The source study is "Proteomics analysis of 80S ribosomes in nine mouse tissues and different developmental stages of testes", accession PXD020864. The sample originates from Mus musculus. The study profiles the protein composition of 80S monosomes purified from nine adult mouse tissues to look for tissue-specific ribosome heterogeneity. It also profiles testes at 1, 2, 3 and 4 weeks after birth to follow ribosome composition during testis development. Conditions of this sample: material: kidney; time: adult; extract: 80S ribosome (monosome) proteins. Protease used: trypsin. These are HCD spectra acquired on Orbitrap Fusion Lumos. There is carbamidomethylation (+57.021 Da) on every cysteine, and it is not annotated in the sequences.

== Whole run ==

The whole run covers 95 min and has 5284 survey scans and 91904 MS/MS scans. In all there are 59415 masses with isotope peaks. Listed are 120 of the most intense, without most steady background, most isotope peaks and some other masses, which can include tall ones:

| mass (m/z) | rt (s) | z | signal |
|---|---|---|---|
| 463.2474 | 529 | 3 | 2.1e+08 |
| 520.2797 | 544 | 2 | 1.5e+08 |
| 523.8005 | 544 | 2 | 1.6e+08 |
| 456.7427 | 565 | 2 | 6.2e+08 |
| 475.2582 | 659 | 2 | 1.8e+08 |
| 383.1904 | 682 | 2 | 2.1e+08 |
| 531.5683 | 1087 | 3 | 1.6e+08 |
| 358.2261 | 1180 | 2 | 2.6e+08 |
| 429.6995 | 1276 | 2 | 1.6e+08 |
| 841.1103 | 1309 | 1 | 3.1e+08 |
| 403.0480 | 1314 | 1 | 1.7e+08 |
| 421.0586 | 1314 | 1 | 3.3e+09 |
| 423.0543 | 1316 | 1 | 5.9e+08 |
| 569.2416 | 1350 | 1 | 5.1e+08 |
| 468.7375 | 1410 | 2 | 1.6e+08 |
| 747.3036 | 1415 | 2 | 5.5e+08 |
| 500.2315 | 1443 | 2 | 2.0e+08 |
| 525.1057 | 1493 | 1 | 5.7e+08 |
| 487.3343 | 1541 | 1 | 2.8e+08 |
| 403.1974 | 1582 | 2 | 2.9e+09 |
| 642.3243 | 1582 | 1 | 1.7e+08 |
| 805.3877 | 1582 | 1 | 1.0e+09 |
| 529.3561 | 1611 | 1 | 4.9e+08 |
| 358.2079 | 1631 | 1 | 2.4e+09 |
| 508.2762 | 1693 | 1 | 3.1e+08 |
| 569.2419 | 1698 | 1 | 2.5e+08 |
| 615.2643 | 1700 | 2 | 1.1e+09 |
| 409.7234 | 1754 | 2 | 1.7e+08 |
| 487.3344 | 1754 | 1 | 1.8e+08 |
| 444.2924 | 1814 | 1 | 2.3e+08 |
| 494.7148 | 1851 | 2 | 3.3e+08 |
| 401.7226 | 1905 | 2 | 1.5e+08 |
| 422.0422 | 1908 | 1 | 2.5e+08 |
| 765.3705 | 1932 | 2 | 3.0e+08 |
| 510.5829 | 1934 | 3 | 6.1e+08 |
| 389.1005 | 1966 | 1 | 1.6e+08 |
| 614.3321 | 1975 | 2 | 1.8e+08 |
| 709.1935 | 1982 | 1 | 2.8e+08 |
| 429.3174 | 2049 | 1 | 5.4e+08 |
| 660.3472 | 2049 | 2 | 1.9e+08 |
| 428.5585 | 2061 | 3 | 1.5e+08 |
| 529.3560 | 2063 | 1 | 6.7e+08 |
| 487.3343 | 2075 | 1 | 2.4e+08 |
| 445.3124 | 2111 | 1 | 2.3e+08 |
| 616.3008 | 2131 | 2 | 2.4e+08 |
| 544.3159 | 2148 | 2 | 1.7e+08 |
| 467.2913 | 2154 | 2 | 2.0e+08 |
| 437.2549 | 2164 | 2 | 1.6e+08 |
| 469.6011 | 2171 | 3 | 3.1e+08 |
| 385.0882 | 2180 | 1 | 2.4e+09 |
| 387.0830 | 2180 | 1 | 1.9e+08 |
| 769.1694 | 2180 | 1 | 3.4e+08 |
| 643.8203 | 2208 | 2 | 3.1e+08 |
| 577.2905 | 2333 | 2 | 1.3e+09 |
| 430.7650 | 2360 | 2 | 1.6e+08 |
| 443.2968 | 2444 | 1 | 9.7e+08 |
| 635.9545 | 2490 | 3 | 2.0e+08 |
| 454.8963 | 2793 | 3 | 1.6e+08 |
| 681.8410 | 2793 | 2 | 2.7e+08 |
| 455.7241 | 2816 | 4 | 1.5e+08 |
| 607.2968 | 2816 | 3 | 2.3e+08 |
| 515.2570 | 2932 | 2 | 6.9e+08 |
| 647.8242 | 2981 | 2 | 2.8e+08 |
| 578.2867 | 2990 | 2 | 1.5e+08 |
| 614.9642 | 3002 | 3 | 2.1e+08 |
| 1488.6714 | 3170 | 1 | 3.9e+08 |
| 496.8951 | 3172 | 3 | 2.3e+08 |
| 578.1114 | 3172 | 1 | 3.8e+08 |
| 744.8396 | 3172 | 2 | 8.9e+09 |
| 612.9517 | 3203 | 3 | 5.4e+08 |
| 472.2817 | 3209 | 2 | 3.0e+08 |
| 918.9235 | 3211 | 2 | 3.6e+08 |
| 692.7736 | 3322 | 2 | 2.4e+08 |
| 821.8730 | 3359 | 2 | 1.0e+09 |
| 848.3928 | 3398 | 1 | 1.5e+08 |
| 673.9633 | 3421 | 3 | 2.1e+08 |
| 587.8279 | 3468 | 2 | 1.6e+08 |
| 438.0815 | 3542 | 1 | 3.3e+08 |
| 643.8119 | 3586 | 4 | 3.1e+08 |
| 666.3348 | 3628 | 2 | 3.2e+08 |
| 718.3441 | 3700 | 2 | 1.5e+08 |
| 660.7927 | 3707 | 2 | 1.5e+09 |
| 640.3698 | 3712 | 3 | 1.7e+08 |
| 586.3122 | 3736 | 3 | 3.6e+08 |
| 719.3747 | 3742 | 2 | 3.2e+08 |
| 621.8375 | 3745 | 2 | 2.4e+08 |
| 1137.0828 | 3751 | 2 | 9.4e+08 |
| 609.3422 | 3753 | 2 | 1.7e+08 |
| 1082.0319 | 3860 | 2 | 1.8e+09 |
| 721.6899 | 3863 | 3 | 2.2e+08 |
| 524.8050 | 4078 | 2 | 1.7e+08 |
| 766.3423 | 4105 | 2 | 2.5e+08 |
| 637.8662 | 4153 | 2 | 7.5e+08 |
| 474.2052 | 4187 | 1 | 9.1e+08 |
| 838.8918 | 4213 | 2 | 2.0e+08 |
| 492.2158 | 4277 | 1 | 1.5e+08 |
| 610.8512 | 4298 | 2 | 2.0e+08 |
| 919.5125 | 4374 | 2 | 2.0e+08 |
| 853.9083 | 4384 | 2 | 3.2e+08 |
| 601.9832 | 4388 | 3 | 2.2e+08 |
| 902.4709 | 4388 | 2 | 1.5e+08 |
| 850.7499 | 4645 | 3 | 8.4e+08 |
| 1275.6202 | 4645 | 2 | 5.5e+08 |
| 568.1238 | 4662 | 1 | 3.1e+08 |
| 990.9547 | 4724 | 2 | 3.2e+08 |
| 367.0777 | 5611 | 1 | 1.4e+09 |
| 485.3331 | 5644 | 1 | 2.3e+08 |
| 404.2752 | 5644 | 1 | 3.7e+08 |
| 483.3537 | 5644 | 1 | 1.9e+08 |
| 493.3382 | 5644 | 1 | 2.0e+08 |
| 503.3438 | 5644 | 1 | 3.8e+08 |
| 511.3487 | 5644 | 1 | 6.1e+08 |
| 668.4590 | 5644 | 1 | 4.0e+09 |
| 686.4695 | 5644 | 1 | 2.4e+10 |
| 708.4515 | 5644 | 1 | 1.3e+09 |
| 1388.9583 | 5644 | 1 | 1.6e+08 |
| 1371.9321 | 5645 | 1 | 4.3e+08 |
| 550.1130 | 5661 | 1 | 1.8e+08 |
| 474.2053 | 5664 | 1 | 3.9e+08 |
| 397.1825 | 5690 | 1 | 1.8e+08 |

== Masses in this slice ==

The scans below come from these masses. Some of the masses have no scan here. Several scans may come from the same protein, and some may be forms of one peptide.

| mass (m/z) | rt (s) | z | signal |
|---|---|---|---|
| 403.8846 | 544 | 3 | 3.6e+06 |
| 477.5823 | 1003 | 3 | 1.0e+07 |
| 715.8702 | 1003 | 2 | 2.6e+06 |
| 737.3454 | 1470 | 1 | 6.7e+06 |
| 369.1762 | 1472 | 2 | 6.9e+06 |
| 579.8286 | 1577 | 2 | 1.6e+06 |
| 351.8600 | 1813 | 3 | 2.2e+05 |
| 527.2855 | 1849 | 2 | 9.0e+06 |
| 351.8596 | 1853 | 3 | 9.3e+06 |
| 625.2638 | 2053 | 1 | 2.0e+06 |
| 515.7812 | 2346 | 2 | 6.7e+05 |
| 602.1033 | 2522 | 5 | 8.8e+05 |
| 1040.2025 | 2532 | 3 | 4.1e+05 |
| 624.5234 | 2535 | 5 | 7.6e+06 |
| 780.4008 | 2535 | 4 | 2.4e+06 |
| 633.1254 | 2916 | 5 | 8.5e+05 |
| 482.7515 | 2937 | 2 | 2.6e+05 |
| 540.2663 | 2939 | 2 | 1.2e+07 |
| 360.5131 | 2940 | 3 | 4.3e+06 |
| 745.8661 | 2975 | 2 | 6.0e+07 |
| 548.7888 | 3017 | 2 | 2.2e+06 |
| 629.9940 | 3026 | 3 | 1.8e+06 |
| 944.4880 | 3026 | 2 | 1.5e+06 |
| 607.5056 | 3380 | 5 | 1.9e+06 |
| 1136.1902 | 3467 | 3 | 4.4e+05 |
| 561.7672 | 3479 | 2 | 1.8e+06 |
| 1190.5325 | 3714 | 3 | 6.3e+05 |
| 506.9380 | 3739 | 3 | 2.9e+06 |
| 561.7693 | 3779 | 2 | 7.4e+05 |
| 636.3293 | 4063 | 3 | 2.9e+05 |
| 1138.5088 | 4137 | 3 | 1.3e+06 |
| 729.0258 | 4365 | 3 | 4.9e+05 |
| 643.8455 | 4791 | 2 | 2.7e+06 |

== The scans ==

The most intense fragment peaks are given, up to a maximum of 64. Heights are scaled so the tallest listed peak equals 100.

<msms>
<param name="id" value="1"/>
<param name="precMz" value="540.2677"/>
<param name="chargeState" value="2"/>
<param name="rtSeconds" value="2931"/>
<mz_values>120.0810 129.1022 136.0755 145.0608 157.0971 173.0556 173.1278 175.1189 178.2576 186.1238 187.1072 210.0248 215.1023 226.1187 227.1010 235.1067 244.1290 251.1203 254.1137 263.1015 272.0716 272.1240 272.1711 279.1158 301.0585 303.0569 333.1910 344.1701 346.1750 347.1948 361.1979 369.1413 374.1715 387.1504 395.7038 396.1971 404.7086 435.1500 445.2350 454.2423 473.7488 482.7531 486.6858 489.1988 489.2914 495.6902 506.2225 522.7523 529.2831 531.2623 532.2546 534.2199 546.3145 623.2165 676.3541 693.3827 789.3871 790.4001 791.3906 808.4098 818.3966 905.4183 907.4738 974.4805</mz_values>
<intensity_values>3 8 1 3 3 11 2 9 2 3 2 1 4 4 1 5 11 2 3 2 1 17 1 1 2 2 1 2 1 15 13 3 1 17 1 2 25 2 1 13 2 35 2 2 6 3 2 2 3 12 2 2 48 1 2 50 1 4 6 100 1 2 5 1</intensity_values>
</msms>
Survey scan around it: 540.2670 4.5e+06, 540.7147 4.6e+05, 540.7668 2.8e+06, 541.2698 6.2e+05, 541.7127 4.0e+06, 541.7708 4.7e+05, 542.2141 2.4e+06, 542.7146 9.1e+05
Ions assigned:
immonium F 120.0810
internal GV-28 129.1022
a2 145.0608
internal GV 157.0971
b2 173.0556
y1 175.1189
internal GK 186.1238
internal VD-28 187.1072
internal VD 215.1023
internal DF-28 235.1067
a3 244.1290
b3-18 254.1137
internal DF 263.1015
b3 272.1240
internal FGK 333.1910
y2-17 344.1701
y5^2+ 347.1948
y2 361.1979
b4-18 369.1413
b4 387.1504
y6-18^2+ 395.7038
y6-17^2+ 396.1971
y6^2+ 404.7086
y7-18^2+ 445.2350
y7^2+ 454.2423
y8-18^2+ 473.7488
y8^2+ 482.7531
y3 489.2914
a5 506.2225
y4-17 529.2831
precursor-18^2+ 531.2623
b5 534.2199
y4 546.3145
y5-17 676.3541
y5 693.3827
y6-18 790.4001
y6-17 791.3906
y6 808.4098
b8 905.4183
y7 907.4738
Best match: DGVDFGKWR
P(correct): 99%
From: Fructose-bisphosphate aldolase B (Aldob, Q91Y97)

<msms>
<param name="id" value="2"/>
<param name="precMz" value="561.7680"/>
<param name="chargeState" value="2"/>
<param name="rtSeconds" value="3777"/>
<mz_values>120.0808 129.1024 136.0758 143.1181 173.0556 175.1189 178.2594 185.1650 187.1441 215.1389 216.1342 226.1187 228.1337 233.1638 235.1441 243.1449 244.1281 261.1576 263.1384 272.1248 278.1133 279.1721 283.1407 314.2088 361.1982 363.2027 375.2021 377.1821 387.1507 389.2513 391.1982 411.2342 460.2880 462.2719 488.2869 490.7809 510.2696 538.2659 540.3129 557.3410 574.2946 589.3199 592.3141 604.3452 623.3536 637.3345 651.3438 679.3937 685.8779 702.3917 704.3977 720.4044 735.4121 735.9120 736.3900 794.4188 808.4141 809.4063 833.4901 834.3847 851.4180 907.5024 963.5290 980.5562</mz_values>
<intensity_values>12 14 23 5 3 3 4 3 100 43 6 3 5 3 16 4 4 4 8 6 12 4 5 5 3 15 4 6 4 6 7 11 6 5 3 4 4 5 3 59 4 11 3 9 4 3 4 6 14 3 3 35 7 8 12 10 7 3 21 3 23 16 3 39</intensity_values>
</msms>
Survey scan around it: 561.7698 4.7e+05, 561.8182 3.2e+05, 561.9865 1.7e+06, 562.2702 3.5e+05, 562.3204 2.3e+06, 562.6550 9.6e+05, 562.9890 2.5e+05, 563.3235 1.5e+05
Ions assigned:
immonium F 120.0808
b2 173.0556
y1 175.1189
a3 244.1281
b3 272.1248
y2 361.1982
b4 387.1507
y4 589.3199
y5 736.3900
y6-17 834.3847
y6 851.4180
Best match: DGVDFGK[Carbamyl]WR
P(correct): 40%
From: Fructose-bisphosphate aldolase B (Aldob, Q91Y97), if the peptide is right

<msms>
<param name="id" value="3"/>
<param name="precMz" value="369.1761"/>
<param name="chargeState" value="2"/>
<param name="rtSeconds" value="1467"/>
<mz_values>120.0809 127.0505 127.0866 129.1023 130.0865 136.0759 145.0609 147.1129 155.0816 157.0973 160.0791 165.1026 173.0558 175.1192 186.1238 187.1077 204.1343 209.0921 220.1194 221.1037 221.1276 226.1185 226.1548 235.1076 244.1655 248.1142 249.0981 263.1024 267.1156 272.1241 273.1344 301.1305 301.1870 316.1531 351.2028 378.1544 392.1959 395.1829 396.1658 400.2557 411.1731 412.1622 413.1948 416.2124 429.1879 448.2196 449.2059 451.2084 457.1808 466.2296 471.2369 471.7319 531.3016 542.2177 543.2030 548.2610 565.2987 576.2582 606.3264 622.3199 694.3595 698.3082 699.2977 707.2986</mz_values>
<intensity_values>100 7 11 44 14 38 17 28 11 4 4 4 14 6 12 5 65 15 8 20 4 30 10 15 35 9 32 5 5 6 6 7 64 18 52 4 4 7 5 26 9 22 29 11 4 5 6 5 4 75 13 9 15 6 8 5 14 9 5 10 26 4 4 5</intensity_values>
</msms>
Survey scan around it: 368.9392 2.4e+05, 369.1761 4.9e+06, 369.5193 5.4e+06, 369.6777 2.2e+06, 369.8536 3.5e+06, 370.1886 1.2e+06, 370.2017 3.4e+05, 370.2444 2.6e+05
Against scan 1, this peptide measures about 342.18 Da lighter. The peaks in common include that scan's b2 and b3. Shifted by that mass: that scan's y3 to 147.1129 (y1 here), y4 to 204.1343 (y2 here), y5 to 351.2028 (y3 here), y6 to 466.2296 (y4 here), y7 to 565.2987 (y5 here).
Ions assigned:
immonium F 120.0809
y1-18 129.1023
y1-17 130.0865
a2 145.0609
y1 147.1129
b2 173.0558
y2-18 186.1238
y2-17 187.1077
y2 204.1343
b3 272.1241
y3 351.2028
y4-18 448.2196
y4-17 449.2059
y4 466.2296
y5 565.2987
y6 622.3199
Best match: DGVDFGK
P(correct): 99%
From: Fructose-bisphosphate aldolase B (Aldob, Q91Y97)
Further peaks fit a co-eluting peptide: FQHYMVGPK, charge 3, m/z 369.52; its peaks: y2 244.1655, y3 301.1870, y4 400.2557, b3 413.1948, b4 576.2582, y6 694.3595, b5 707.2986

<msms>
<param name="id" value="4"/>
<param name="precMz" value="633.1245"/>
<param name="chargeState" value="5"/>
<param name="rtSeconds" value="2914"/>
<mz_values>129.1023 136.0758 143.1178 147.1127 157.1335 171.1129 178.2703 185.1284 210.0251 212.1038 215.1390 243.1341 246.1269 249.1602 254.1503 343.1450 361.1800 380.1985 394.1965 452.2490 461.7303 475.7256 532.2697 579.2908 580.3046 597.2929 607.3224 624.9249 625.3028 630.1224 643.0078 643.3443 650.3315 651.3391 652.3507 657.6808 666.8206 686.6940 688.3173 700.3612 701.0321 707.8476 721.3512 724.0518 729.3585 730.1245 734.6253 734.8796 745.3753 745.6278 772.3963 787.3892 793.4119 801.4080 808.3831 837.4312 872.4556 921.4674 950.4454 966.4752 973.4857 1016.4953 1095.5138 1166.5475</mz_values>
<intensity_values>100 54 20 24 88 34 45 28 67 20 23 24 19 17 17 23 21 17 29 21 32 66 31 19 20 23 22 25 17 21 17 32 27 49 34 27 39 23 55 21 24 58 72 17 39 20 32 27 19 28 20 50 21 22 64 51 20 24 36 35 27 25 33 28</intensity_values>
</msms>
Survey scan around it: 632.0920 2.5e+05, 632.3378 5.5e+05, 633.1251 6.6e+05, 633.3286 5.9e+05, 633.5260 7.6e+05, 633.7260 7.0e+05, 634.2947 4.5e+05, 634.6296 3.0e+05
Ions assigned:
y1-18 129.1023
immonium Y 136.0758
y1 147.1127
a2 157.1335
b2 185.1284
internal PNM 343.1450
b7^2+ 394.1965
b8^2+ 475.7256
b9^2+ 532.2697
y5 607.3224
b11^2+ 625.3028
b12-18^2+ 666.8206
b6 688.3173
y19^3+ 700.3612
y13^2+ 707.8476
b7 787.3892
y14^2+ 793.4119
y7 801.4080
b8 950.4454
y9 973.4857
Best match: ALNDHHVYLEGTLLK[Carbamyl]PNMVTAGHACTKK
P(correct): 30%
From: Fructose-bisphosphate aldolase B (Aldob, Q91Y97), if the peptide is right

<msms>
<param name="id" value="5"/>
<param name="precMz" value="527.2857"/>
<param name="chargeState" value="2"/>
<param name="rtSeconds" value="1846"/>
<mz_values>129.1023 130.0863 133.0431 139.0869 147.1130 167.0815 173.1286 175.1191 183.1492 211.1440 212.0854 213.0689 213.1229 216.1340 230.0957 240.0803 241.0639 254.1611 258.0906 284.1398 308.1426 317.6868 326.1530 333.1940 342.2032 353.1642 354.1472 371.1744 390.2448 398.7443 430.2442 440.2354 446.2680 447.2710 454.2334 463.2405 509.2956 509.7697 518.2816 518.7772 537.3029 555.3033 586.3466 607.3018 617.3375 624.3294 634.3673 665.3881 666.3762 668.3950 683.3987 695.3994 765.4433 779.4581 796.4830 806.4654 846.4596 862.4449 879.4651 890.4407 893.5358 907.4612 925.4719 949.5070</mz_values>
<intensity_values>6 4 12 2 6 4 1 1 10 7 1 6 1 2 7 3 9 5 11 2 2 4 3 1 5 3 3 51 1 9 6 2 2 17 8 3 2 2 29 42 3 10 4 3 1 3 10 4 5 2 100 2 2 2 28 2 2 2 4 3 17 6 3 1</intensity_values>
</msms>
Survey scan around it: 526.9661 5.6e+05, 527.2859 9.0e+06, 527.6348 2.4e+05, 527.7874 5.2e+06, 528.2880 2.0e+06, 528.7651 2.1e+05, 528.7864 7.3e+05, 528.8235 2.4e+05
Ions assigned:
y1-18 129.1023
y1-17 130.0863
a1 133.0431
y1 147.1130
internal PL-28 183.1492
internal PL 211.1440
a2 230.0957
b2-18 240.0803
internal PR 254.1611
b2 258.0906
internal PW 284.1398
y2 333.1940
y5^2+ 342.2032
b3-18 353.1642
b3 371.1744
y6^2+ 398.7443
y3 430.2442
y7^2+ 447.2710
b7^2+ 454.2334
precursor-18^2+ 518.2816
precursor-17^2+ 518.7772
y4 586.3466
b5-17 607.3018
b5 624.3294
y5-17 666.3762
y5 683.3987
y6-17 779.4581
y6 796.4830
a7 879.4651
b7-17 890.4407
y7 893.5358
b7 907.4612
Best match: CPLPRPWK
P(correct): 99%
From: Fructose-bisphosphate aldolase B (Aldob, Q91Y97)

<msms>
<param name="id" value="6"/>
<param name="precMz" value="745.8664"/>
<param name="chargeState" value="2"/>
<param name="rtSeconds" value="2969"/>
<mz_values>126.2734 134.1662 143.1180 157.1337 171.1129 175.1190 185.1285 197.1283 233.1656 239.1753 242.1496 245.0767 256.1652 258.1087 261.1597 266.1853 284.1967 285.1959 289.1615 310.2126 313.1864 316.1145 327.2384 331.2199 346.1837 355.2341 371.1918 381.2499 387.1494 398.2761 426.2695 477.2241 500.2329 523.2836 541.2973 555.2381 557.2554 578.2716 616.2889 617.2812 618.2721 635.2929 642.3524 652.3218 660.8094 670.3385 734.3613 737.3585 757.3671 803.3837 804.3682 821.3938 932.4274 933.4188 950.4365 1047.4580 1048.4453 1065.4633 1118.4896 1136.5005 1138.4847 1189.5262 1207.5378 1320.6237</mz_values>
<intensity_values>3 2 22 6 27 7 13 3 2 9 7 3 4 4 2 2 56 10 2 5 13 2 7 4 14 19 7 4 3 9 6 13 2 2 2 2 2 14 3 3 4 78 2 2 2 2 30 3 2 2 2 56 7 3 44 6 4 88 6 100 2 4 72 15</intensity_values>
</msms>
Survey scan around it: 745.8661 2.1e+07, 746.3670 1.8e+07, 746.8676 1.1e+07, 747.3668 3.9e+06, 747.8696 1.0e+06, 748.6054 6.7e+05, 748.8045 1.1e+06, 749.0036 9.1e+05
Ions assigned:
a2 143.1180
internal LA-28 157.1337
b2 171.1129
y1 175.1190
internal LA 185.1285
internal DE 245.0767
internal LAA 256.1652
internal AAD 258.1087
b3-18 266.1853
b3 284.1967
y2 289.1615
internal ADE 316.1145
a4 327.2384
y3 346.1837
b4 355.2341
internal LAAD 371.1918
internal AADE 387.1494
a5 398.2761
b5 426.2695
y4 477.2241
b6-18 523.2836
b6 541.2973
y5 578.2716
y6-18 617.2812
y6-17 618.2721
y6 635.2929
y13^2+ 660.8094
b7 670.3385
y7 734.3613
precursor-17^2+ 737.3585
b8 757.3671
y8-18 803.3837
y8-17 804.3682
y8 821.3938
y9-18 932.4274
y9 950.4365
y10-18 1047.4580
y10-17 1048.4453
y10 1065.4633
y11-18 1118.4896
y11 1136.5005
y12-18 1189.5262
y12 1207.5378
y13 1320.6237
Best match: GILAADESVGTMGNR
P(correct): 99%
From: Fructose-bisphosphate aldolase B (Aldob, Q91Y97)

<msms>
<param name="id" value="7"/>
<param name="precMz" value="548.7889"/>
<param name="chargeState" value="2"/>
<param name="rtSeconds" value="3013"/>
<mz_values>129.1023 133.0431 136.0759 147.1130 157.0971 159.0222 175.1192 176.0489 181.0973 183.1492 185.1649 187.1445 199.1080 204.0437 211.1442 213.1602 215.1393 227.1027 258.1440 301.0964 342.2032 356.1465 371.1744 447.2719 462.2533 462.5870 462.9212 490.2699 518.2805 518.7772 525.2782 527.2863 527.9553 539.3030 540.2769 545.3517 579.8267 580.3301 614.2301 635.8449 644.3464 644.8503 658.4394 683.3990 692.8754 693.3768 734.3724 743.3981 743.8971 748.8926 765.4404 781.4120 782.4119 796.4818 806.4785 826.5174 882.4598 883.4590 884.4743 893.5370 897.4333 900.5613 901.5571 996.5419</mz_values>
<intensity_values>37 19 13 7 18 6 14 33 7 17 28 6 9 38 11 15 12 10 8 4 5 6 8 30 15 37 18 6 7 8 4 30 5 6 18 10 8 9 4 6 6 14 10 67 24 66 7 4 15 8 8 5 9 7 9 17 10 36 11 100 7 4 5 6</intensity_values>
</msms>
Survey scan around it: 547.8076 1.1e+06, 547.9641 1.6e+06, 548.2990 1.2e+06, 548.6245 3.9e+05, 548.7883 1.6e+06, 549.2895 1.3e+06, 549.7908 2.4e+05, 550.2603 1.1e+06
Relative to scan 5, the neutral mass is about 43.01 Da heavier. The peaks in common include scan 5's y1, y5, y5^2+, y6, y7 and y7^2+. Moved by the same mass: scan 5's b2 to 301.0964.
Ions assigned:
y1-18 129.1023
immonium C(cam) 133.0431
y1 147.1130
a1 176.0489
b1 204.0437
b2 301.0964
y5^2+ 342.2032
y7^2+ 447.2719
precursor-17^2+ 540.2769
y5 683.3990
y6 796.4818
y7 893.5370
Best match: [Carbamyl]-CPLPRPWK
P(correct): 90%
From: Fructose-bisphosphate aldolase B (Aldob, Q91Y97)

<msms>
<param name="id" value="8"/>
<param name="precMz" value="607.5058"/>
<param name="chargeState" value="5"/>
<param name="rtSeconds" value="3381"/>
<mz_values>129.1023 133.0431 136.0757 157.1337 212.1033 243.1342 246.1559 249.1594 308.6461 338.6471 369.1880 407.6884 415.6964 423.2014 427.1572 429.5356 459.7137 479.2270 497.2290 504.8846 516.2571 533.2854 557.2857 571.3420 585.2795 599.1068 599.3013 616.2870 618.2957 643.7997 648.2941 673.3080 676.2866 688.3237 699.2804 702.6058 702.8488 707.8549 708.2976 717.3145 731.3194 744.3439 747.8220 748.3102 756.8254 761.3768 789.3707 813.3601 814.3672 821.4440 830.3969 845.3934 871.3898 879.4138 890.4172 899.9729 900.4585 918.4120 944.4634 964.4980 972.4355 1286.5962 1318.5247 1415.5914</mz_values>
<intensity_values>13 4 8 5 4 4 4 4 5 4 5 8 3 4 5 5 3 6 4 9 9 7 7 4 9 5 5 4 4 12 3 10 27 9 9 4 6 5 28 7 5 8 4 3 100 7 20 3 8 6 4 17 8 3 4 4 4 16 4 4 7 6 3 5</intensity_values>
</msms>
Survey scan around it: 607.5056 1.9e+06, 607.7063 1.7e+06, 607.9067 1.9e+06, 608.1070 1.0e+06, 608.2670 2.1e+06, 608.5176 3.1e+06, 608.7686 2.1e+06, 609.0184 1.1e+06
Ions assigned:
y1-18 129.1023
immonium C(cam) 133.0431
immonium Y 136.0757
y5^2+ 308.6461
b7^2+ 415.6964
y8^2+ 423.2014
y12^3+ 429.5356
y4 479.2270
b8^2+ 497.2290
y5 616.2870
b10^2+ 618.2957
y12^2+ 643.7997
y6 673.3080
b12-18^2+ 688.3237
y13^2+ 707.8549
b6 731.3194
y7 744.3439
b7-17 813.3601
b7 830.3969
y8 845.3934
y17^2+ 899.9729
y9 944.4634
y18^2+ 964.4980
y12 1286.5962
Best match: [Carbamyl]-ALNDHHVYLEGTLLKPNMVTAGHACTK
P(correct): 85%
From: Fructose-bisphosphate aldolase B (Aldob, Q91Y97)

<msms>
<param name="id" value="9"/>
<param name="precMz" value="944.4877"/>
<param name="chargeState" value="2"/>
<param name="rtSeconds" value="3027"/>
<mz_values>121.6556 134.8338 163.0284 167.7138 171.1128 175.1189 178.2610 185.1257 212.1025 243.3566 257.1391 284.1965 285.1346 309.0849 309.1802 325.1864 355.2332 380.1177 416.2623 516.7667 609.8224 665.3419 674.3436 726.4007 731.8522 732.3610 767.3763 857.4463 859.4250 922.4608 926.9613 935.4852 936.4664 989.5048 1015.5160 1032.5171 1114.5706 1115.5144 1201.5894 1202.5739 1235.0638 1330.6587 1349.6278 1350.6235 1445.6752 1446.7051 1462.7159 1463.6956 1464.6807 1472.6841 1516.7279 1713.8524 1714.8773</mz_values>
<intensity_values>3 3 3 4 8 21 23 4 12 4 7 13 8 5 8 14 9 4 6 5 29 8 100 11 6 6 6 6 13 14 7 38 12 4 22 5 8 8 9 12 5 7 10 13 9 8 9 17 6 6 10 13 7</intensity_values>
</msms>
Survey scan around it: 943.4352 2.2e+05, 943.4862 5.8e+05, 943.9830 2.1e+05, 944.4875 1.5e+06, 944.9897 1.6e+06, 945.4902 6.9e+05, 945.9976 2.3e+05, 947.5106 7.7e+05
Relative to scan 6, the neutral mass is about 397.24 Da heavier. Shared peaks include scan 6's b2, b3, b4 and y1. Shifted by that mass, divided by the ion's charge: that scan's y10 to 1462.7159 (y13 here), y13^2+ to 859.4250 (y16^2+ here).
Ions assigned:
b2 171.1128
y1 175.1189
b3 284.1965
b4 355.2332
y3 416.2623
y9^2+ 516.7667
y11^2+ 609.8224
y12-18^2+ 665.3419
y12^2+ 674.3436
y6-17 726.4007
y13^2+ 731.8522
y14^2+ 767.3763
y16^2+ 859.4250
precursor-18^2+ 935.4852
y9-17 1015.5160
y10-17 1114.5706
b13 1202.5739
y12-17 1330.6587
y13-17 1445.6752
y13 1462.7159
y14-17 1516.7279
b17 1713.8524
Best match: GILAADESVGTMGNRLQR
P(correct): 99%
From: Fructose-bisphosphate aldolase B (Aldob, Q91Y97)

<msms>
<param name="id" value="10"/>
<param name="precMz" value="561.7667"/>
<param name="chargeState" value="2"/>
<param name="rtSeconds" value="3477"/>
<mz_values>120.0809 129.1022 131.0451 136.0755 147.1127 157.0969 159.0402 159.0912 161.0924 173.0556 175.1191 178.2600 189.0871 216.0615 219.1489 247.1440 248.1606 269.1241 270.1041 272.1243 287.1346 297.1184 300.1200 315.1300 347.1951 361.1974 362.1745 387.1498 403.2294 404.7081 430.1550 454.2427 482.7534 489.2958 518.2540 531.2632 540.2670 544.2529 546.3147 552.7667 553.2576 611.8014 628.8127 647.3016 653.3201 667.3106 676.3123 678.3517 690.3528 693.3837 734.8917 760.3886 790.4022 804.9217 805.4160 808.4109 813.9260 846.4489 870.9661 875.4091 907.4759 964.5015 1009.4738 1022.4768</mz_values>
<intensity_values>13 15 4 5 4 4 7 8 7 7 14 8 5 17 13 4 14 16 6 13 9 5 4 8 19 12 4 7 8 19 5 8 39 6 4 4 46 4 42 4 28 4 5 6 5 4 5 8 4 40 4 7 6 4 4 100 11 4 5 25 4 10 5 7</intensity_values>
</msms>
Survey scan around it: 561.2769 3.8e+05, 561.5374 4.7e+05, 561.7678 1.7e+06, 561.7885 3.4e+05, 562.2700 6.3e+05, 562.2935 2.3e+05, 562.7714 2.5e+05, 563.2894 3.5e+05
Against scan 1, the neutral mass is about 43.00 Da heavier. Shared peaks include scan 1's y4, y5, y5^2+, y6, y6^2+, y7, y7^2+ and y8^2+. Moved by the same mass: scan 1's b3 to 315.1300, b4 to 430.1550.
Ions assigned:
immonium F 120.0809
internal GV-28 129.1022
a1 131.0451
internal GV 157.0969
b1 159.0402
immonium W 159.0912
y1 175.1191
b2 216.0615
internal GVD 272.1243
a3 287.1346
b3-18 297.1184
b3 315.1300
y5^2+ 347.1951
y2 361.1974
y6^2+ 404.7081
b4 430.1550
y7^2+ 454.2427
y8^2+ 482.7534
y3 489.2958
y4 546.3147
precursor-18^2+ 552.7667
precursor-17^2+ 553.2576
y5 693.3837
y6-18 790.4022
y6 808.4109
y7 907.4759
y8 964.5015
Best match: [Carbamyl]-DGVDFGKWR
P(correct): 85%
From: Fructose-bisphosphate aldolase B (Aldob, Q91Y97)

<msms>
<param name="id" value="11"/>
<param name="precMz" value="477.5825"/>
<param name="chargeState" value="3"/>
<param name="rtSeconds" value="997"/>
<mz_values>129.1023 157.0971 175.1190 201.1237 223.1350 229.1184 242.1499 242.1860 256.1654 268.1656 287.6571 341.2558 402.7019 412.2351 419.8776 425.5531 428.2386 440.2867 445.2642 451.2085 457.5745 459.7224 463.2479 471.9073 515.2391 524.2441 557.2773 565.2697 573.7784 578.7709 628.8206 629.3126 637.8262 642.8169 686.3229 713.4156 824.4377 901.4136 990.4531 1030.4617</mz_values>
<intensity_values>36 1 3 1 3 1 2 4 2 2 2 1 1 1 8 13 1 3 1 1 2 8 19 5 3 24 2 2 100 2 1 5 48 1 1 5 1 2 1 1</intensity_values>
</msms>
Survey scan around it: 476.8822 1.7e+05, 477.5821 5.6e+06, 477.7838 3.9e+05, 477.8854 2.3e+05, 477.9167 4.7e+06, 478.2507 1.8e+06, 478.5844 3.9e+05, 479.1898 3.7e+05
Ions assigned:
a1 129.1023
b1 157.0971
y1 175.1190
internal VE-28 201.1237
y3^2+ 223.1350
internal VE 229.1184
b2-17 268.1656
y4^2+ 287.6571
y6^2+ 402.7019
y10^3+ 425.5531
y3-17 428.2386
y3 445.2642
y7-17^2+ 451.2085
y7^2+ 459.7224
precursor-17^3+ 471.9073
y8-18^2+ 515.2391
y8^2+ 524.2441
y4-17 557.2773
y9-17^2+ 565.2697
y9^2+ 573.7784
b10^2+ 628.8206
y10-17^2+ 629.3126
y10^2+ 637.8262
y5-17 686.3229
y7-17 901.4136
y8-17 1030.4617
Best match: [Carbamyl]-IKVENTEENRR
P(correct): 85%
From: Fructose-bisphosphate aldolase B (Aldob, Q91Y97)

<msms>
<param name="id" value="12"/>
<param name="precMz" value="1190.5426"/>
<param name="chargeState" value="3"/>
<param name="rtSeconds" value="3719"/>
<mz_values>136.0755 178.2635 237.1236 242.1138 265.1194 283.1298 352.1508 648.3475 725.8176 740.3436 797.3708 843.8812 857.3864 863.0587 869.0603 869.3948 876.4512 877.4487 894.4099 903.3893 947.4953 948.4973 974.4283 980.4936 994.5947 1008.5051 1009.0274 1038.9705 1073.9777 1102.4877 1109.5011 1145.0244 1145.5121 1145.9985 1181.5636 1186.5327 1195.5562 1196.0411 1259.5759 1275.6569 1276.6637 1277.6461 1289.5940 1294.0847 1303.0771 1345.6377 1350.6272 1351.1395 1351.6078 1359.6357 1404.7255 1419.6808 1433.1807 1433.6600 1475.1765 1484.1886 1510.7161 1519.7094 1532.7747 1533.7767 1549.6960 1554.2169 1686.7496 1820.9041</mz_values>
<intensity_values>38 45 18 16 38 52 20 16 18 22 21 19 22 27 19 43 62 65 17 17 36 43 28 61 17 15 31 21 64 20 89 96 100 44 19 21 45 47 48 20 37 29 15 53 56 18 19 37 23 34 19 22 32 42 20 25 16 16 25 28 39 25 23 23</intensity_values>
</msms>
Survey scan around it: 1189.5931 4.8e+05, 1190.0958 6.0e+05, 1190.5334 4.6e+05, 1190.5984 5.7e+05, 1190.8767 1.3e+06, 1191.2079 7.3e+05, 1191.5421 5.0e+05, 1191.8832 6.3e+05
Ions assigned:
immonium Y 136.0755
y2-18 265.1194
y2 283.1298
internal SYT 352.1508
b13^2+ 725.8176
b15^2+ 843.8812
b16^2+ 894.4099
b8 903.3893
b9 974.4283
b21^2+ 1073.9777
b10 1102.4877
b22^2+ 1109.5011
b23^2+ 1145.0244
b24-18^2+ 1186.5327
b24^2+ 1195.5562
b25^2+ 1259.5759
y25-18^2+ 1289.5940
b26-18^2+ 1294.0847
b26^2+ 1303.0771
b27-18^2+ 1350.6272
b27-17^2+ 1351.1395
b27^2+ 1359.6357
b28^2+ 1433.1807
y28^2+ 1433.6600
b29-17^2+ 1475.1765
b30-17^2+ 1510.7161
b14 1549.6960
b31-17^2+ 1554.2169
b15 1686.7496
Best match: RAMANCQAAQGQYVHTGSSGAAATQSLFTASYTY
P(correct): 99%
From: Fructose-bisphosphate aldolase B (Aldob, Q91Y97)

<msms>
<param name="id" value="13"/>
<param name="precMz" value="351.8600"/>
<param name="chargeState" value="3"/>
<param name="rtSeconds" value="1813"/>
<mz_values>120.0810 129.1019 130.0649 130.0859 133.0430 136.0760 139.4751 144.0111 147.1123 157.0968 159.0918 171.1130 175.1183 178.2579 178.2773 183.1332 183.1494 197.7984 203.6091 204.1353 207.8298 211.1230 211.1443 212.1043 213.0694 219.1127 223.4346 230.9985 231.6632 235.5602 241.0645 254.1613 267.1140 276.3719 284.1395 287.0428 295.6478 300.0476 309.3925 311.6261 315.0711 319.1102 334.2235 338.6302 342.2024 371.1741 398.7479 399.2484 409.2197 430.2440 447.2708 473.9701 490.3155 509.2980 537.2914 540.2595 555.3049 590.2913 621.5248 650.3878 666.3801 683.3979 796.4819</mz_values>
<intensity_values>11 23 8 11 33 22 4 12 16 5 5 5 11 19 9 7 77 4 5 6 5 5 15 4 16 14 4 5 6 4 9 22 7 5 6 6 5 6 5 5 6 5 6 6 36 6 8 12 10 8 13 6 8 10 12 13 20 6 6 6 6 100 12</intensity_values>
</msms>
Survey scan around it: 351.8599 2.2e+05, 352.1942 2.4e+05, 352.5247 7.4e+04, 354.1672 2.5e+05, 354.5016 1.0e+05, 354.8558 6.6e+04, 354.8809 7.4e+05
Same neutral mass as scan 5, at another charge. The peaks in common include that scan's b3, y1, y3, y5, y5^2+, y6, y6^2+ and y7^2+.
Ions assigned:
y1-18 129.1019
y1-17 130.0859
a1 133.0430
y1 147.1123
immonium W 159.0918
y5^2+ 342.2024
b3 371.1741
y6^2+ 398.7479
y3 430.2440
y7^2+ 447.2708
internal PRPW 537.2914
y5 683.3979
y6 796.4819
Best match: CPLPRPWK
P(correct): 99%
From: Fructose-bisphosphate aldolase B (Aldob, Q91Y97)

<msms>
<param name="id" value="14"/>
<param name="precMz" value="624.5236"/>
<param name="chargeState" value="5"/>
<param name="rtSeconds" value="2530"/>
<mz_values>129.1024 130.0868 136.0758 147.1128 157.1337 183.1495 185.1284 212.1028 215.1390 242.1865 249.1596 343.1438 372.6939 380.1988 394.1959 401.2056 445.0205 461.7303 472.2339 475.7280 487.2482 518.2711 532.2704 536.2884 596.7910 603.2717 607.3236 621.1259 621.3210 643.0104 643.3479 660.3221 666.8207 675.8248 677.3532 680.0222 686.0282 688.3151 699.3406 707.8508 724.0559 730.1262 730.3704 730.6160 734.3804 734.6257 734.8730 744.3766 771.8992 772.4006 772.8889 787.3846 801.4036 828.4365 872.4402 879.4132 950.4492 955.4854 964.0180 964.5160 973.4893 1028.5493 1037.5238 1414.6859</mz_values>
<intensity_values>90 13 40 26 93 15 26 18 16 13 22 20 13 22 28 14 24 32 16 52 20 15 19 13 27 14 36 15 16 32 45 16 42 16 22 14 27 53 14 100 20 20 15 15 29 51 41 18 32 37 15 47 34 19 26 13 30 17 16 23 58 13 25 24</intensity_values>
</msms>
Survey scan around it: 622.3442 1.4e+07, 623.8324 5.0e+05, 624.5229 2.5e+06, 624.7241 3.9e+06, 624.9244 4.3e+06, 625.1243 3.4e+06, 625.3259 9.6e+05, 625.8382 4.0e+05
Ions assigned:
y1-18 129.1024
y1-17 130.0868
immonium Y 136.0758
y1 147.1128
a2 157.1337
b2 185.1284
internal PN 212.1028
internal TL 215.1390
internal LK 242.1865
internal PNM 343.1438
y6^2+ 372.6939
b7^2+ 394.1959
y7^2+ 401.2056
y13^3+ 472.2339
b8^2+ 475.7280
y9^2+ 487.2482
y4-18 518.2711
b9^2+ 532.2704
y4 536.2884
b10^2+ 596.7910
y5 607.3236
y18^3+ 643.0104
y18^3+ iso1 643.3479
a6 660.3221
b12-18^2+ 666.8207
b12^2+ 675.8248
y19^3+ 686.0282
b6 688.3151
y13-17^2+ 699.3406
y13^2+ 707.8508
y6 744.3766
y14^2+ 771.8992
y14^2+ iso1 772.4006
b7 787.3846
y7 801.4036
y15^2+ 828.4365
y8 872.4402
b8 950.4492
y9-18 955.4854
y18^2+ 964.0180
y18^2+ iso1 964.5160
y9 973.4893
y13 1414.6859
Best match: ALNDHHVYLEGTLLKPNMVTAGHACTKK
P(correct): 99%
From: Fructose-bisphosphate aldolase B (Aldob, Q91Y97)

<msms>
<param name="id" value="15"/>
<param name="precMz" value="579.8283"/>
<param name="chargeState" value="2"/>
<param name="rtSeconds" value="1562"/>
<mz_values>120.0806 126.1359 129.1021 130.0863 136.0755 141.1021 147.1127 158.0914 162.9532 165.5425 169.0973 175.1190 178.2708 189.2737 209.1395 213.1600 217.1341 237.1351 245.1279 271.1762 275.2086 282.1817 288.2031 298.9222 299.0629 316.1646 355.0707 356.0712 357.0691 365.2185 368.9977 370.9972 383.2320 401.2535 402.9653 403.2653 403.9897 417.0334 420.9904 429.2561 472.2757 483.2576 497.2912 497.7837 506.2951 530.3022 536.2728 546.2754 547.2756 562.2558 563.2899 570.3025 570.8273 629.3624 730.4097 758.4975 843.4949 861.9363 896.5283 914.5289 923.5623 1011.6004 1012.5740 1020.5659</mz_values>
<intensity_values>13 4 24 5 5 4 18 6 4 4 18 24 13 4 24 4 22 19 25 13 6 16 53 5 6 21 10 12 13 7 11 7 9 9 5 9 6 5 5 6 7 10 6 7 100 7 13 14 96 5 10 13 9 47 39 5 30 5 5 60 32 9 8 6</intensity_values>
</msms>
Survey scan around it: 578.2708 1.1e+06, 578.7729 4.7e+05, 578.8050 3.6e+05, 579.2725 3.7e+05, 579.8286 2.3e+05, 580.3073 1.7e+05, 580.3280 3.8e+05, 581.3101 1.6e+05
Ions assigned:
immonium F 120.0806
y1-18 129.1021
y1-17 130.0863
internal PA-28 141.1021
y1 147.1127
internal PA 169.0973
a2 217.1341
b2 245.1279
y2 275.2086
internal PAL 282.1817
b3 316.1646
internal PALT 383.2320
a4 401.2535
y3 403.2653
b4 429.2561
internal PEQK 483.2576
y9-18^2+ 497.2912
y9-17^2+ 497.7837
y9^2+ 506.2951
b5 530.3022
precursor-18^2+ 570.8273
y5 629.3624
y6 730.4097
y7 843.4949
y8-18 896.5283
y8 914.5289
Best match: FPALTPEQKK
P(correct): 99%
From: Fructose-bisphosphate aldolase B (Aldob, Q91Y97)

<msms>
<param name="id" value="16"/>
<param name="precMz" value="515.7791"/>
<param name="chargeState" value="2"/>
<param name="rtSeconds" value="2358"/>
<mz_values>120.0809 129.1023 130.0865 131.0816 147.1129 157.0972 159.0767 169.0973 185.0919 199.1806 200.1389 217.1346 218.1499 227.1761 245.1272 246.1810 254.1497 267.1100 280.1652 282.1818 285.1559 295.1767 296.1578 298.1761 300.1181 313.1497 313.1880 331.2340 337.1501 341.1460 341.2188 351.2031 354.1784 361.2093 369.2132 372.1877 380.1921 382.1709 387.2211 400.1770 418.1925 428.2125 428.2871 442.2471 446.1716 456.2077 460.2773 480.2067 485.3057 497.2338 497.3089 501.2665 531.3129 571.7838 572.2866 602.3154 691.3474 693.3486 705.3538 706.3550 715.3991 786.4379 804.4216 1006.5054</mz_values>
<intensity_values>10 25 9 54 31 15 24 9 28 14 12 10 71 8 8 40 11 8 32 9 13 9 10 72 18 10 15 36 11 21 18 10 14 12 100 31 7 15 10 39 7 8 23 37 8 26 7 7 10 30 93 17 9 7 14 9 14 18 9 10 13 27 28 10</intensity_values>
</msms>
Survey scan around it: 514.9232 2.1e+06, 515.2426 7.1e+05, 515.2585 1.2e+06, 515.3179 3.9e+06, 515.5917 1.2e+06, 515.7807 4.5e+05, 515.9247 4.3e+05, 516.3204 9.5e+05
Compared with scan 15, this peptide measures about 128.10 Da lighter. Recurring here: that scan's b2 and y1. Shifted by that mass, divided by the ion's charge: scan 15's y5 to 501.2665 (y4 here), y6 to 602.3154 (y5 here), y7 to 715.3991 (y6 here), y8 to 786.4379 (y7 here), y9^2+ to 442.2471 (y8^2+ here).
Ions assigned:
immonium F 120.0809
y1-18 129.1023
y1-17 130.0865
y1 147.1129
a2 217.1346
b2 245.1272
y8^2+ 442.2471
y4 501.2665
y5 602.3154
y6 715.3991
y7 786.4379
Best match: FPALTPEQK
P(correct): 90%
From: Fructose-bisphosphate aldolase B (Aldob, Q91Y97)
Further peaks fit a co-eluting peptide: SALEHSVQCAVDVK, charge 3, m/z 514.92; its peaks: b2 159.0767, y2 246.1810, y3 361.2093, y4 460.2773, y5 531.3129, y6 691.3474

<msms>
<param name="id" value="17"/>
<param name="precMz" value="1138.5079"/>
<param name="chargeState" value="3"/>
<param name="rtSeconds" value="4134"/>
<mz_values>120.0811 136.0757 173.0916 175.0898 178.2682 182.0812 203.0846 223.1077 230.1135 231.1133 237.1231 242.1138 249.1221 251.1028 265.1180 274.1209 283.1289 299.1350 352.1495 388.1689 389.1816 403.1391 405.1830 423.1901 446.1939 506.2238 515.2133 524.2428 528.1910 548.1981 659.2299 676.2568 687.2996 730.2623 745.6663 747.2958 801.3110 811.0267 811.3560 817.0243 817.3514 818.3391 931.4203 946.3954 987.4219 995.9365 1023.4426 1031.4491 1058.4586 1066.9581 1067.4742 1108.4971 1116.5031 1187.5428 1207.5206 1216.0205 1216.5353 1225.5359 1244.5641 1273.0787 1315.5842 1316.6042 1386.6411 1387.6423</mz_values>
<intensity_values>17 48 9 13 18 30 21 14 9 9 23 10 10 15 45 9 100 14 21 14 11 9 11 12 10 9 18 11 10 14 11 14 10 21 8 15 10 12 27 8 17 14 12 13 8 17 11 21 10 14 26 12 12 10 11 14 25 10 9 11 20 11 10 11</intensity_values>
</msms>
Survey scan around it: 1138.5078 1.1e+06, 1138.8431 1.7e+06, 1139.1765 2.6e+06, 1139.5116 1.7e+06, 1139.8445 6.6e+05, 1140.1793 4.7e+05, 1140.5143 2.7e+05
Relative to scan 12, this peptide measures about 156.10 Da lighter. Shared peaks include scan 12's y2. Moved by the same mass, divided by the ion's charge: that scan's b8 to 747.2958 (b7 here), b9 to 818.3391 (b8 here), b10 to 946.3954 (b9 here), b21^2+ to 995.9365 (b20^2+ here), b22^2+ to 1031.4491 (b21^2+ here).
Ions assigned:
immonium F 120.0811
immonium Y 136.0757
internal AT 173.0916
a2 175.0898
y1 182.0812
b2 203.0846
internal SY-28 223.1077
internal TQ 230.1135
internal FT-18 231.1133
internal FT 249.1221
internal SY 251.1028
y2-18 265.1180
b3 274.1209
y2 283.1289
internal SYT 352.1495
b4 388.1689
internal NCQ 403.1391
internal TASY 423.1901
y3 446.1939
y4-18 515.2133
b5 548.1981
b6-17 659.2299
b6 676.2568
y6-18 687.2996
b7-17 730.2623
b7 747.2958
b8-17 801.3110
b8 818.3391
b9 946.3954
b20-17^2+ 987.4219
b20^2+ 995.9365
b21^2+ 1031.4491
b22-17^2+ 1058.4586
b22^2+ 1066.9581
b23-18^2+ 1108.4971
b25-18^2+ 1216.0205
b25-17^2+ 1216.5353
b26-17^2+ 1273.0787
Best match: AMANCQAAQGQYVHTGSSGAAATQSLFTASYTY
P(correct): 90%
From: Fructose-bisphosphate aldolase B (Aldob, Q91Y97)

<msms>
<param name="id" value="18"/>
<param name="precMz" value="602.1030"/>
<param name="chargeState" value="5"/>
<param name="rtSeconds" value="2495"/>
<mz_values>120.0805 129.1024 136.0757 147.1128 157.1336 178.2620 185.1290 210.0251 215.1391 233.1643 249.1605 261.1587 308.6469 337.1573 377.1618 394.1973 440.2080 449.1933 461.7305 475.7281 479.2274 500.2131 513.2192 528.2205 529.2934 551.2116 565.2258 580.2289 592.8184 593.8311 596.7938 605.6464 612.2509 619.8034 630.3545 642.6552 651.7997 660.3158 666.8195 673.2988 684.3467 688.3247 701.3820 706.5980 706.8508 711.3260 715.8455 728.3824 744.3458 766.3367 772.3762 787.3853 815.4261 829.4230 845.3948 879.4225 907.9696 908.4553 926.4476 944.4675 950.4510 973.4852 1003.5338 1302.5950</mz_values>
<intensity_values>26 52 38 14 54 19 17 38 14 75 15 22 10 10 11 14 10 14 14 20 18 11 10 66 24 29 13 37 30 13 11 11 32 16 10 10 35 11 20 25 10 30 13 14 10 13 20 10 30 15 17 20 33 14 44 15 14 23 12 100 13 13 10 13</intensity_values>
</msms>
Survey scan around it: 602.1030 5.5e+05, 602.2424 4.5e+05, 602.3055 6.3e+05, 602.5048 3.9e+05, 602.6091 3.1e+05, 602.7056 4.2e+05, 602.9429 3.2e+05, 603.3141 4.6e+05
Relative to scan 8, the neutral mass is about 27.01 Da lighter. The peaks in common include scan 8's y4, y5^2+, y6, y7, y8 and y9.
Ions assigned:
y1-18 129.1024
immonium Y 136.0757
y1 147.1128
a2 157.1336
b2 185.1290
internal TL 215.1391
y5^2+ 308.6469
y6^2+ 337.1573
b7^2+ 394.1973
b8^2+ 475.7281
y4 479.2274
b10^2+ 596.7938
y17^3+ 605.6464
y12-64^2+ 619.8034
y12^2+ 651.7997
b12-18^2+ 666.8195
y6 673.2988
b6 688.3247
y13-18^2+ 706.8508
y13^2+ 715.8455
y7 744.3458
b7 787.3853
y8 845.3948
y17^2+ 907.9696
y9-18 926.4476
y9 944.4675
b8 950.4510
y12 1302.5950
Best match: ALNDHHVYLEGTLLKPNM[Oxidation]VTAGHACTK
P(correct): 99%
From: Fructose-bisphosphate aldolase B (Aldob, Q91Y97)

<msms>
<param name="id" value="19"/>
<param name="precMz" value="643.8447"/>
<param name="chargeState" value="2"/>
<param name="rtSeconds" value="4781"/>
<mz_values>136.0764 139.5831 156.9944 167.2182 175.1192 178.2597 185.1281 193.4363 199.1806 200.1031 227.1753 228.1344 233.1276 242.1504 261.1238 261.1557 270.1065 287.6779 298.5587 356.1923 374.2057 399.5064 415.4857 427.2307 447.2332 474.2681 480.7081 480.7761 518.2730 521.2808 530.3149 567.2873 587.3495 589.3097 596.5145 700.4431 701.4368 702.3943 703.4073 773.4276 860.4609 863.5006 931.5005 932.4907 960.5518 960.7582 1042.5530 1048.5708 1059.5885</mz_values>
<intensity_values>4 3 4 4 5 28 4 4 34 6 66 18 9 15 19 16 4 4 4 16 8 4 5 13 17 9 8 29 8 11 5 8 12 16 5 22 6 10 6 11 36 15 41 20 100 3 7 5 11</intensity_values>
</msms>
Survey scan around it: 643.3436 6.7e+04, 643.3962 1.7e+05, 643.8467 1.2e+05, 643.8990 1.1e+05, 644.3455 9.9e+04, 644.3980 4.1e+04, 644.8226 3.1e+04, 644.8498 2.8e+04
Ions assigned:
b2 228.1344
y3 261.1557
b3 356.1923
b4 427.2307
y4 447.2332
y5 518.2730
y11-18^2+ 521.2808
b6-18 567.2873
y6 589.3097
y7 702.3943
y8 773.4276
y9 860.4609
y10 931.5005
Best match: [Carbamyl]-ALQASALAAWGGK
P(correct): 85%
From: Fructose-bisphosphate aldolase B (Aldob, Q91Y97)

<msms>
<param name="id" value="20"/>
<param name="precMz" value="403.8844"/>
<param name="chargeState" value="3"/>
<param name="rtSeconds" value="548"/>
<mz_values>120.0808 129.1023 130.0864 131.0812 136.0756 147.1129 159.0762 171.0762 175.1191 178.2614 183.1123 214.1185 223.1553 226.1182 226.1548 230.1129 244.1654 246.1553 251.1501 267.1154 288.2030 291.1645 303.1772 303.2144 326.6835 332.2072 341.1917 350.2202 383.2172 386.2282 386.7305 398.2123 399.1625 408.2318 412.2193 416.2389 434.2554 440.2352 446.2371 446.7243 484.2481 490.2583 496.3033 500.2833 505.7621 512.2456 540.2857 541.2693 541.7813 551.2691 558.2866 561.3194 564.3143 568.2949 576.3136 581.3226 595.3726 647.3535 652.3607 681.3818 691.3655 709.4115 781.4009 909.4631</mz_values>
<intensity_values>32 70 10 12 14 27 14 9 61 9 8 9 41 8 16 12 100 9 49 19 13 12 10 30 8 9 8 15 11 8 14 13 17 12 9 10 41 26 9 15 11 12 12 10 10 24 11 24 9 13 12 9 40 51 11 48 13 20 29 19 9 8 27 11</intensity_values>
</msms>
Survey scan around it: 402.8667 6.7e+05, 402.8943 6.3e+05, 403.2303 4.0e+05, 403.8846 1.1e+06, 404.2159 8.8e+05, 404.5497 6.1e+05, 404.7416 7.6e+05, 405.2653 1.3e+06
Ions assigned:
immonium F 120.0808
y1 175.1191
b2-17 183.1123
y4^2+ 291.1645
y2 303.2144
y5^2+ 326.6835
precursor-17^3+ 398.2123
b4-17 412.2193
y3 434.2554
y7-17^2+ 446.7243
y8^2+ 505.7621
b5-18 540.2857
y9^2+ 541.2693
b5 558.2866
y4 581.3226
y5 652.3607
y6 781.4009
y7 909.4631
Best match: KATQEAFMKR
P(correct): 99%
From: Fructose-bisphosphate aldolase B (Aldob, Q91Y97)

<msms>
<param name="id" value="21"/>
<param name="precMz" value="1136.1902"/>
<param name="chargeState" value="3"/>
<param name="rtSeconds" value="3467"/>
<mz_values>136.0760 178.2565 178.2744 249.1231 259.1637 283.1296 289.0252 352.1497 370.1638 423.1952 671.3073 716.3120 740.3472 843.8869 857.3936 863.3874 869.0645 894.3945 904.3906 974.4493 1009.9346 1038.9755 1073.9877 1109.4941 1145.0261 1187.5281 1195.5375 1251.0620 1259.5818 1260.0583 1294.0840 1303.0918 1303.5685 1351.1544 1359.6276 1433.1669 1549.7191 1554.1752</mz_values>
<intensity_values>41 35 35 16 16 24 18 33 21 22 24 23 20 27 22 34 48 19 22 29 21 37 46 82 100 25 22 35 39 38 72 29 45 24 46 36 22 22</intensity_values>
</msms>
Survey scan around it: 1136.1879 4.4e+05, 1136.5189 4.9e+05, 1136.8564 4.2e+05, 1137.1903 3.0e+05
Against scan 12, the neutral mass is about 163.06 Da lighter. The peaks in common include scan 12's b21^2+, b22^2+, b23^2+, b24^2+, b25^2+, b26^2+, b27^2+ and b28^2+.
Ions assigned:
immonium Y 136.0760
internal FT 249.1231
y2 283.1296
y3-18 352.1497
y3 370.1638
y4-18 423.1952
y6-18 671.3073
b15^2+ 843.8869
b16^2+ 894.3945
b19^2+ 1009.9346
b21^2+ 1073.9877
b22^2+ 1109.4941
b23^2+ 1145.0261
b24^2+ 1195.5375
b25-17^2+ 1251.0620
b25^2+ 1259.5818
b26-18^2+ 1294.0840
b26^2+ 1303.0918
b27^2+ 1359.6276
b28^2+ 1433.1669
b14 1549.7191
Best match: RAMANCQAAQGQYVHTGSSGAAATQSLFTASYT
P(correct): 90%
From: Fructose-bisphosphate aldolase B (Aldob, Q91Y97)

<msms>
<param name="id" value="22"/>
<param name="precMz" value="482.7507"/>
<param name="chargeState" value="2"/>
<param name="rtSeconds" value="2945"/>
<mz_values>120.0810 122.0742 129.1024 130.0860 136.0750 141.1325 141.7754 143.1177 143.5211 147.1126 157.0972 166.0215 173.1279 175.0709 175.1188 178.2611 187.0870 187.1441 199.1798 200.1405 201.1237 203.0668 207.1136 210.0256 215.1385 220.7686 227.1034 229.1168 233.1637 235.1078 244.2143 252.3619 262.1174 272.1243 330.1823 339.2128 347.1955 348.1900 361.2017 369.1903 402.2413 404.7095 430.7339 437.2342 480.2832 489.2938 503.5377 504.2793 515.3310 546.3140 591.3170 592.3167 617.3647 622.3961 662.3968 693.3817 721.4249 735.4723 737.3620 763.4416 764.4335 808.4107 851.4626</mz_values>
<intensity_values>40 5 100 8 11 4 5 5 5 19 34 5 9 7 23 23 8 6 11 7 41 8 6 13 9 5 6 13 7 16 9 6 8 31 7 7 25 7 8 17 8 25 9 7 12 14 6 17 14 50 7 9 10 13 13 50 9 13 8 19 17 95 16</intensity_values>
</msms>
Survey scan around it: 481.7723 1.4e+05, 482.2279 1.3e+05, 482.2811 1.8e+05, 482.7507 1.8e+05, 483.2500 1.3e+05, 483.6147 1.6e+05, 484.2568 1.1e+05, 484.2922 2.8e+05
Against scan 1, this peptide measures about 115.03 Da lighter. The two peak together, so the shorter may have broken off the longer in the ion source. Recurring here: scan 1's y1, y2, y3, y4, y5, y5^2+, y6 and y6^2+. Moved by the same mass: scan 1's b4 to 272.1243 (b3 here).
Ions assigned:
immonium F 120.0810
a2 129.1024
b2 157.0972
y1 175.1188
b3 272.1243
y5^2+ 347.1955
y2 361.2017
y6^2+ 404.7095
y3 489.2938
y4 546.3140
y5 693.3817
y6 808.4107
Best match: GVDFGKWR
P(correct): 99%
From: Fructose-bisphosphate aldolase B (Aldob, Q91Y97)

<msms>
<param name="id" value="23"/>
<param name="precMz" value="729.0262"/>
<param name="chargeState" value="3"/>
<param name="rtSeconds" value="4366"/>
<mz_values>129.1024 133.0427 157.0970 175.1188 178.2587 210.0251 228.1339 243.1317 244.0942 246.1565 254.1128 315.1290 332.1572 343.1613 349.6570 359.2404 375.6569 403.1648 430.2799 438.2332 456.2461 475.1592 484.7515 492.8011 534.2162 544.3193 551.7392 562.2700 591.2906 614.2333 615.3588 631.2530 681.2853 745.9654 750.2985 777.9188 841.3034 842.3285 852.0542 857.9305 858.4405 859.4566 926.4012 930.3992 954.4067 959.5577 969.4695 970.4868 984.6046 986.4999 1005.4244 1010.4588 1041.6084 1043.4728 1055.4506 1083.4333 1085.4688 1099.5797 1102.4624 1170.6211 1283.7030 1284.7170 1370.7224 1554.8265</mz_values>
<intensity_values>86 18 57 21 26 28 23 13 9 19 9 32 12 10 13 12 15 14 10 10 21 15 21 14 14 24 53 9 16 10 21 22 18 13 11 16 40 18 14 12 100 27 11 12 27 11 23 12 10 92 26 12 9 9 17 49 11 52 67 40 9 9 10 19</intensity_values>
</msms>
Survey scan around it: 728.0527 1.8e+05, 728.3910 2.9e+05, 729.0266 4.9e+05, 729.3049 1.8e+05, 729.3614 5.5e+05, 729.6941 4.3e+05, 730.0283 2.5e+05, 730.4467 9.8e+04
Ions assigned:
a1 129.1024
immonium C(cam) 133.0427
b1 157.0970
y1 175.1188
b2 228.1339
internal DQ 244.0942
y2 246.1565
internal ADQ 315.1290
b3 343.1613
y3 359.2404
y4 430.2799
internal PSSLA 456.2461
internal ADQC 475.1592
y9-18^2+ 484.7515
y5 544.3193
y6 615.3588
b5 631.2530
y15^2+ 777.9188
y16^2+ 857.9305
y8 858.4405
y9-17 969.4695
y9 986.4999
y10 1099.5797
y11 1170.6211
y12 1283.7030
y12 iso1 1284.7170
y13 1370.7224
y15 1554.8265
Best match: [Carbamyl]-IADQCPSSLAIQENANALAR
P(correct): 80%
From: Fructose-bisphosphate aldolase B (Aldob, Q91Y97), if the peptide is right

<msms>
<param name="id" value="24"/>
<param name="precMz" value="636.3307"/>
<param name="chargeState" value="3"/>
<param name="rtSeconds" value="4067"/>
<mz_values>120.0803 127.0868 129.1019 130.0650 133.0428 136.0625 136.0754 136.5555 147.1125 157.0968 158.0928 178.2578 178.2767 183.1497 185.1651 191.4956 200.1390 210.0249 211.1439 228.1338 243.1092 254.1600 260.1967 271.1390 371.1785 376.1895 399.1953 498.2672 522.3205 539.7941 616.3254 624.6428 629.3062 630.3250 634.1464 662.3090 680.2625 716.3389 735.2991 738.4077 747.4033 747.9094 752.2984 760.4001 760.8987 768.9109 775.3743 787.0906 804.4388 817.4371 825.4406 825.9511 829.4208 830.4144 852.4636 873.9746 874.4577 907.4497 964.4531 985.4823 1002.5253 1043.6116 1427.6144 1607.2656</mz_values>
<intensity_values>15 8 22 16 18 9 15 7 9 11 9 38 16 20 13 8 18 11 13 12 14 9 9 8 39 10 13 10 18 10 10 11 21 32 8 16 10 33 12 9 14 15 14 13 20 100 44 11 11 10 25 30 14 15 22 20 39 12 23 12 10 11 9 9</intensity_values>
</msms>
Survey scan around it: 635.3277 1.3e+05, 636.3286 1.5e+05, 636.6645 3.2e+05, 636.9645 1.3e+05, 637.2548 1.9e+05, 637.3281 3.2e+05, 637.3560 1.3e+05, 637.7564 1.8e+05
Compared with scan 13, this peptide measures about 853.41 Da heavier. Shared peaks include that scan's b3. Moved by the same mass, divided by the ion's charge: scan 13's y5^2+ to 768.9109 (y12^2+ here), y6^2+ to 825.4406 (y13^2+ here), y7^2+ to 873.9746 (y14^2+ here).
Ions assigned:
immonium F 120.0803
a1 133.0428
immonium Y 136.0754
y1-17 158.0928
b3 371.1785
b8^2+ 539.7941
y5 629.3062
precursor-18^3+ 630.3250
y6 716.3389
y12-17^2+ 760.4001
y12-17^2+ iso1 760.8987
y12^2+ 768.9109
y13^2+ 825.4406
y7 829.4208
y14^2+ 873.9746
b7 907.4497
Best match: CPLPRPWK[Carbamyl]LSFSYGR
P(correct): 85%
From: Fructose-bisphosphate aldolase B (Aldob, Q91Y97)

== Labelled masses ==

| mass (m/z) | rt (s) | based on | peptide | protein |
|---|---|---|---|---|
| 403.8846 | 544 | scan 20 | KATQEAFMKR | Aldob |
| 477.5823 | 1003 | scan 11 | [Carbamyl]-IKVENTEENRR | Aldob |
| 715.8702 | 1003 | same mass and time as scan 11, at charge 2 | [Carbamyl]-IKVENTEENRR | Aldob |
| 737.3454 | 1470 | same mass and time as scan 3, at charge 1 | DGVDFGK | Aldob |
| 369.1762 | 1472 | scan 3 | DGVDFGK | Aldob |
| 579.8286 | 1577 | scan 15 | FPALTPEQKK | Aldob |
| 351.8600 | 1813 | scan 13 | CPLPRPWK | Aldob |
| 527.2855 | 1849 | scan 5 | CPLPRPWK | Aldob |
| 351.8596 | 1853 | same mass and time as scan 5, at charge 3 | CPLPRPWK | Aldob |
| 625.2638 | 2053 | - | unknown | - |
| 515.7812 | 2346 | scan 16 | FPALTPEQK | Aldob |
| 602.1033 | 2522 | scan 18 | ALNDHHVYLEGTLLKPNM[Oxidation]VTAGHACTK | Aldob |
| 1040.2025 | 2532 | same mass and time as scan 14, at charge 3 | ALNDHHVYLEGTLLKPNMVTAGHACTKK | Aldob |
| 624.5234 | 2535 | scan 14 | ALNDHHVYLEGTLLKPNMVTAGHACTKK | Aldob |
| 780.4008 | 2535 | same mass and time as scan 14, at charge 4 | ALNDHHVYLEGTLLKPNMVTAGHACTKK | Aldob |
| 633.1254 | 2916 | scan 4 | ALNDHHVYLEGTLLK[Carbamyl]PNMVTAGHACTKK (only a guess) | Aldob, if the peptide is right |
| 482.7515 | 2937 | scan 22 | GVDFGKWR | Aldob |
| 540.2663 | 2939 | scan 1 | DGVDFGKWR | Aldob |
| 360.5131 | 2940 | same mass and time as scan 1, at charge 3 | DGVDFGKWR | Aldob |
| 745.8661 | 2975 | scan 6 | GILAADESVGTMGNR | Aldob |
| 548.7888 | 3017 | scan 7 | [Carbamyl]-CPLPRPWK | Aldob |
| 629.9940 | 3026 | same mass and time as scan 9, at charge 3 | GILAADESVGTMGNRLQR | Aldob |
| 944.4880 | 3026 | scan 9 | GILAADESVGTMGNRLQR | Aldob |
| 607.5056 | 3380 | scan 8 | [Carbamyl]-ALNDHHVYLEGTLLKPNMVTAGHACTK | Aldob |
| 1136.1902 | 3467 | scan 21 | RAMANCQAAQGQYVHTGSSGAAATQSLFTASYT | Aldob |
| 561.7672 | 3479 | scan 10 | [Carbamyl]-DGVDFGKWR | Aldob |
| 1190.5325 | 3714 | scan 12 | RAMANCQAAQGQYVHTGSSGAAATQSLFTASYTY | Aldob |
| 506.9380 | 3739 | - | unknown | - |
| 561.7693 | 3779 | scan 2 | DGVDFGK[Carbamyl]WR (only a guess) | Aldob, if the peptide is right |
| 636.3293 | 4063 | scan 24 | CPLPRPWK[Carbamyl]LSFSYGR | Aldob |
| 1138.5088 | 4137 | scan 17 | AMANCQAAQGQYVHTGSSGAAATQSLFTASYTY | Aldob |
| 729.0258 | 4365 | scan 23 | [Carbamyl]-IADQCPSSLAIQENANALAR (uncertain) | Aldob, if the peptide is right |
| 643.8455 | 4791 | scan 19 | [Carbamyl]-ALQASALAAWGGK | Aldob |

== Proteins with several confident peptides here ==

- Scans 1, 3, 5, 6, 7, 8, 9, 10, 11, 12, 13, 14, 15, 16, 17, 18, 19, 20, 21, 22 and 24: 17 peptides of Fructose-bisphosphate aldolase B (Aldob, Q91Y97). These scans cover residues 5-14, 29-57, 141-149, 216-243, 290-317 and 322-364 of its 364 residues. Scans 2, 4 and 23 may belong here too.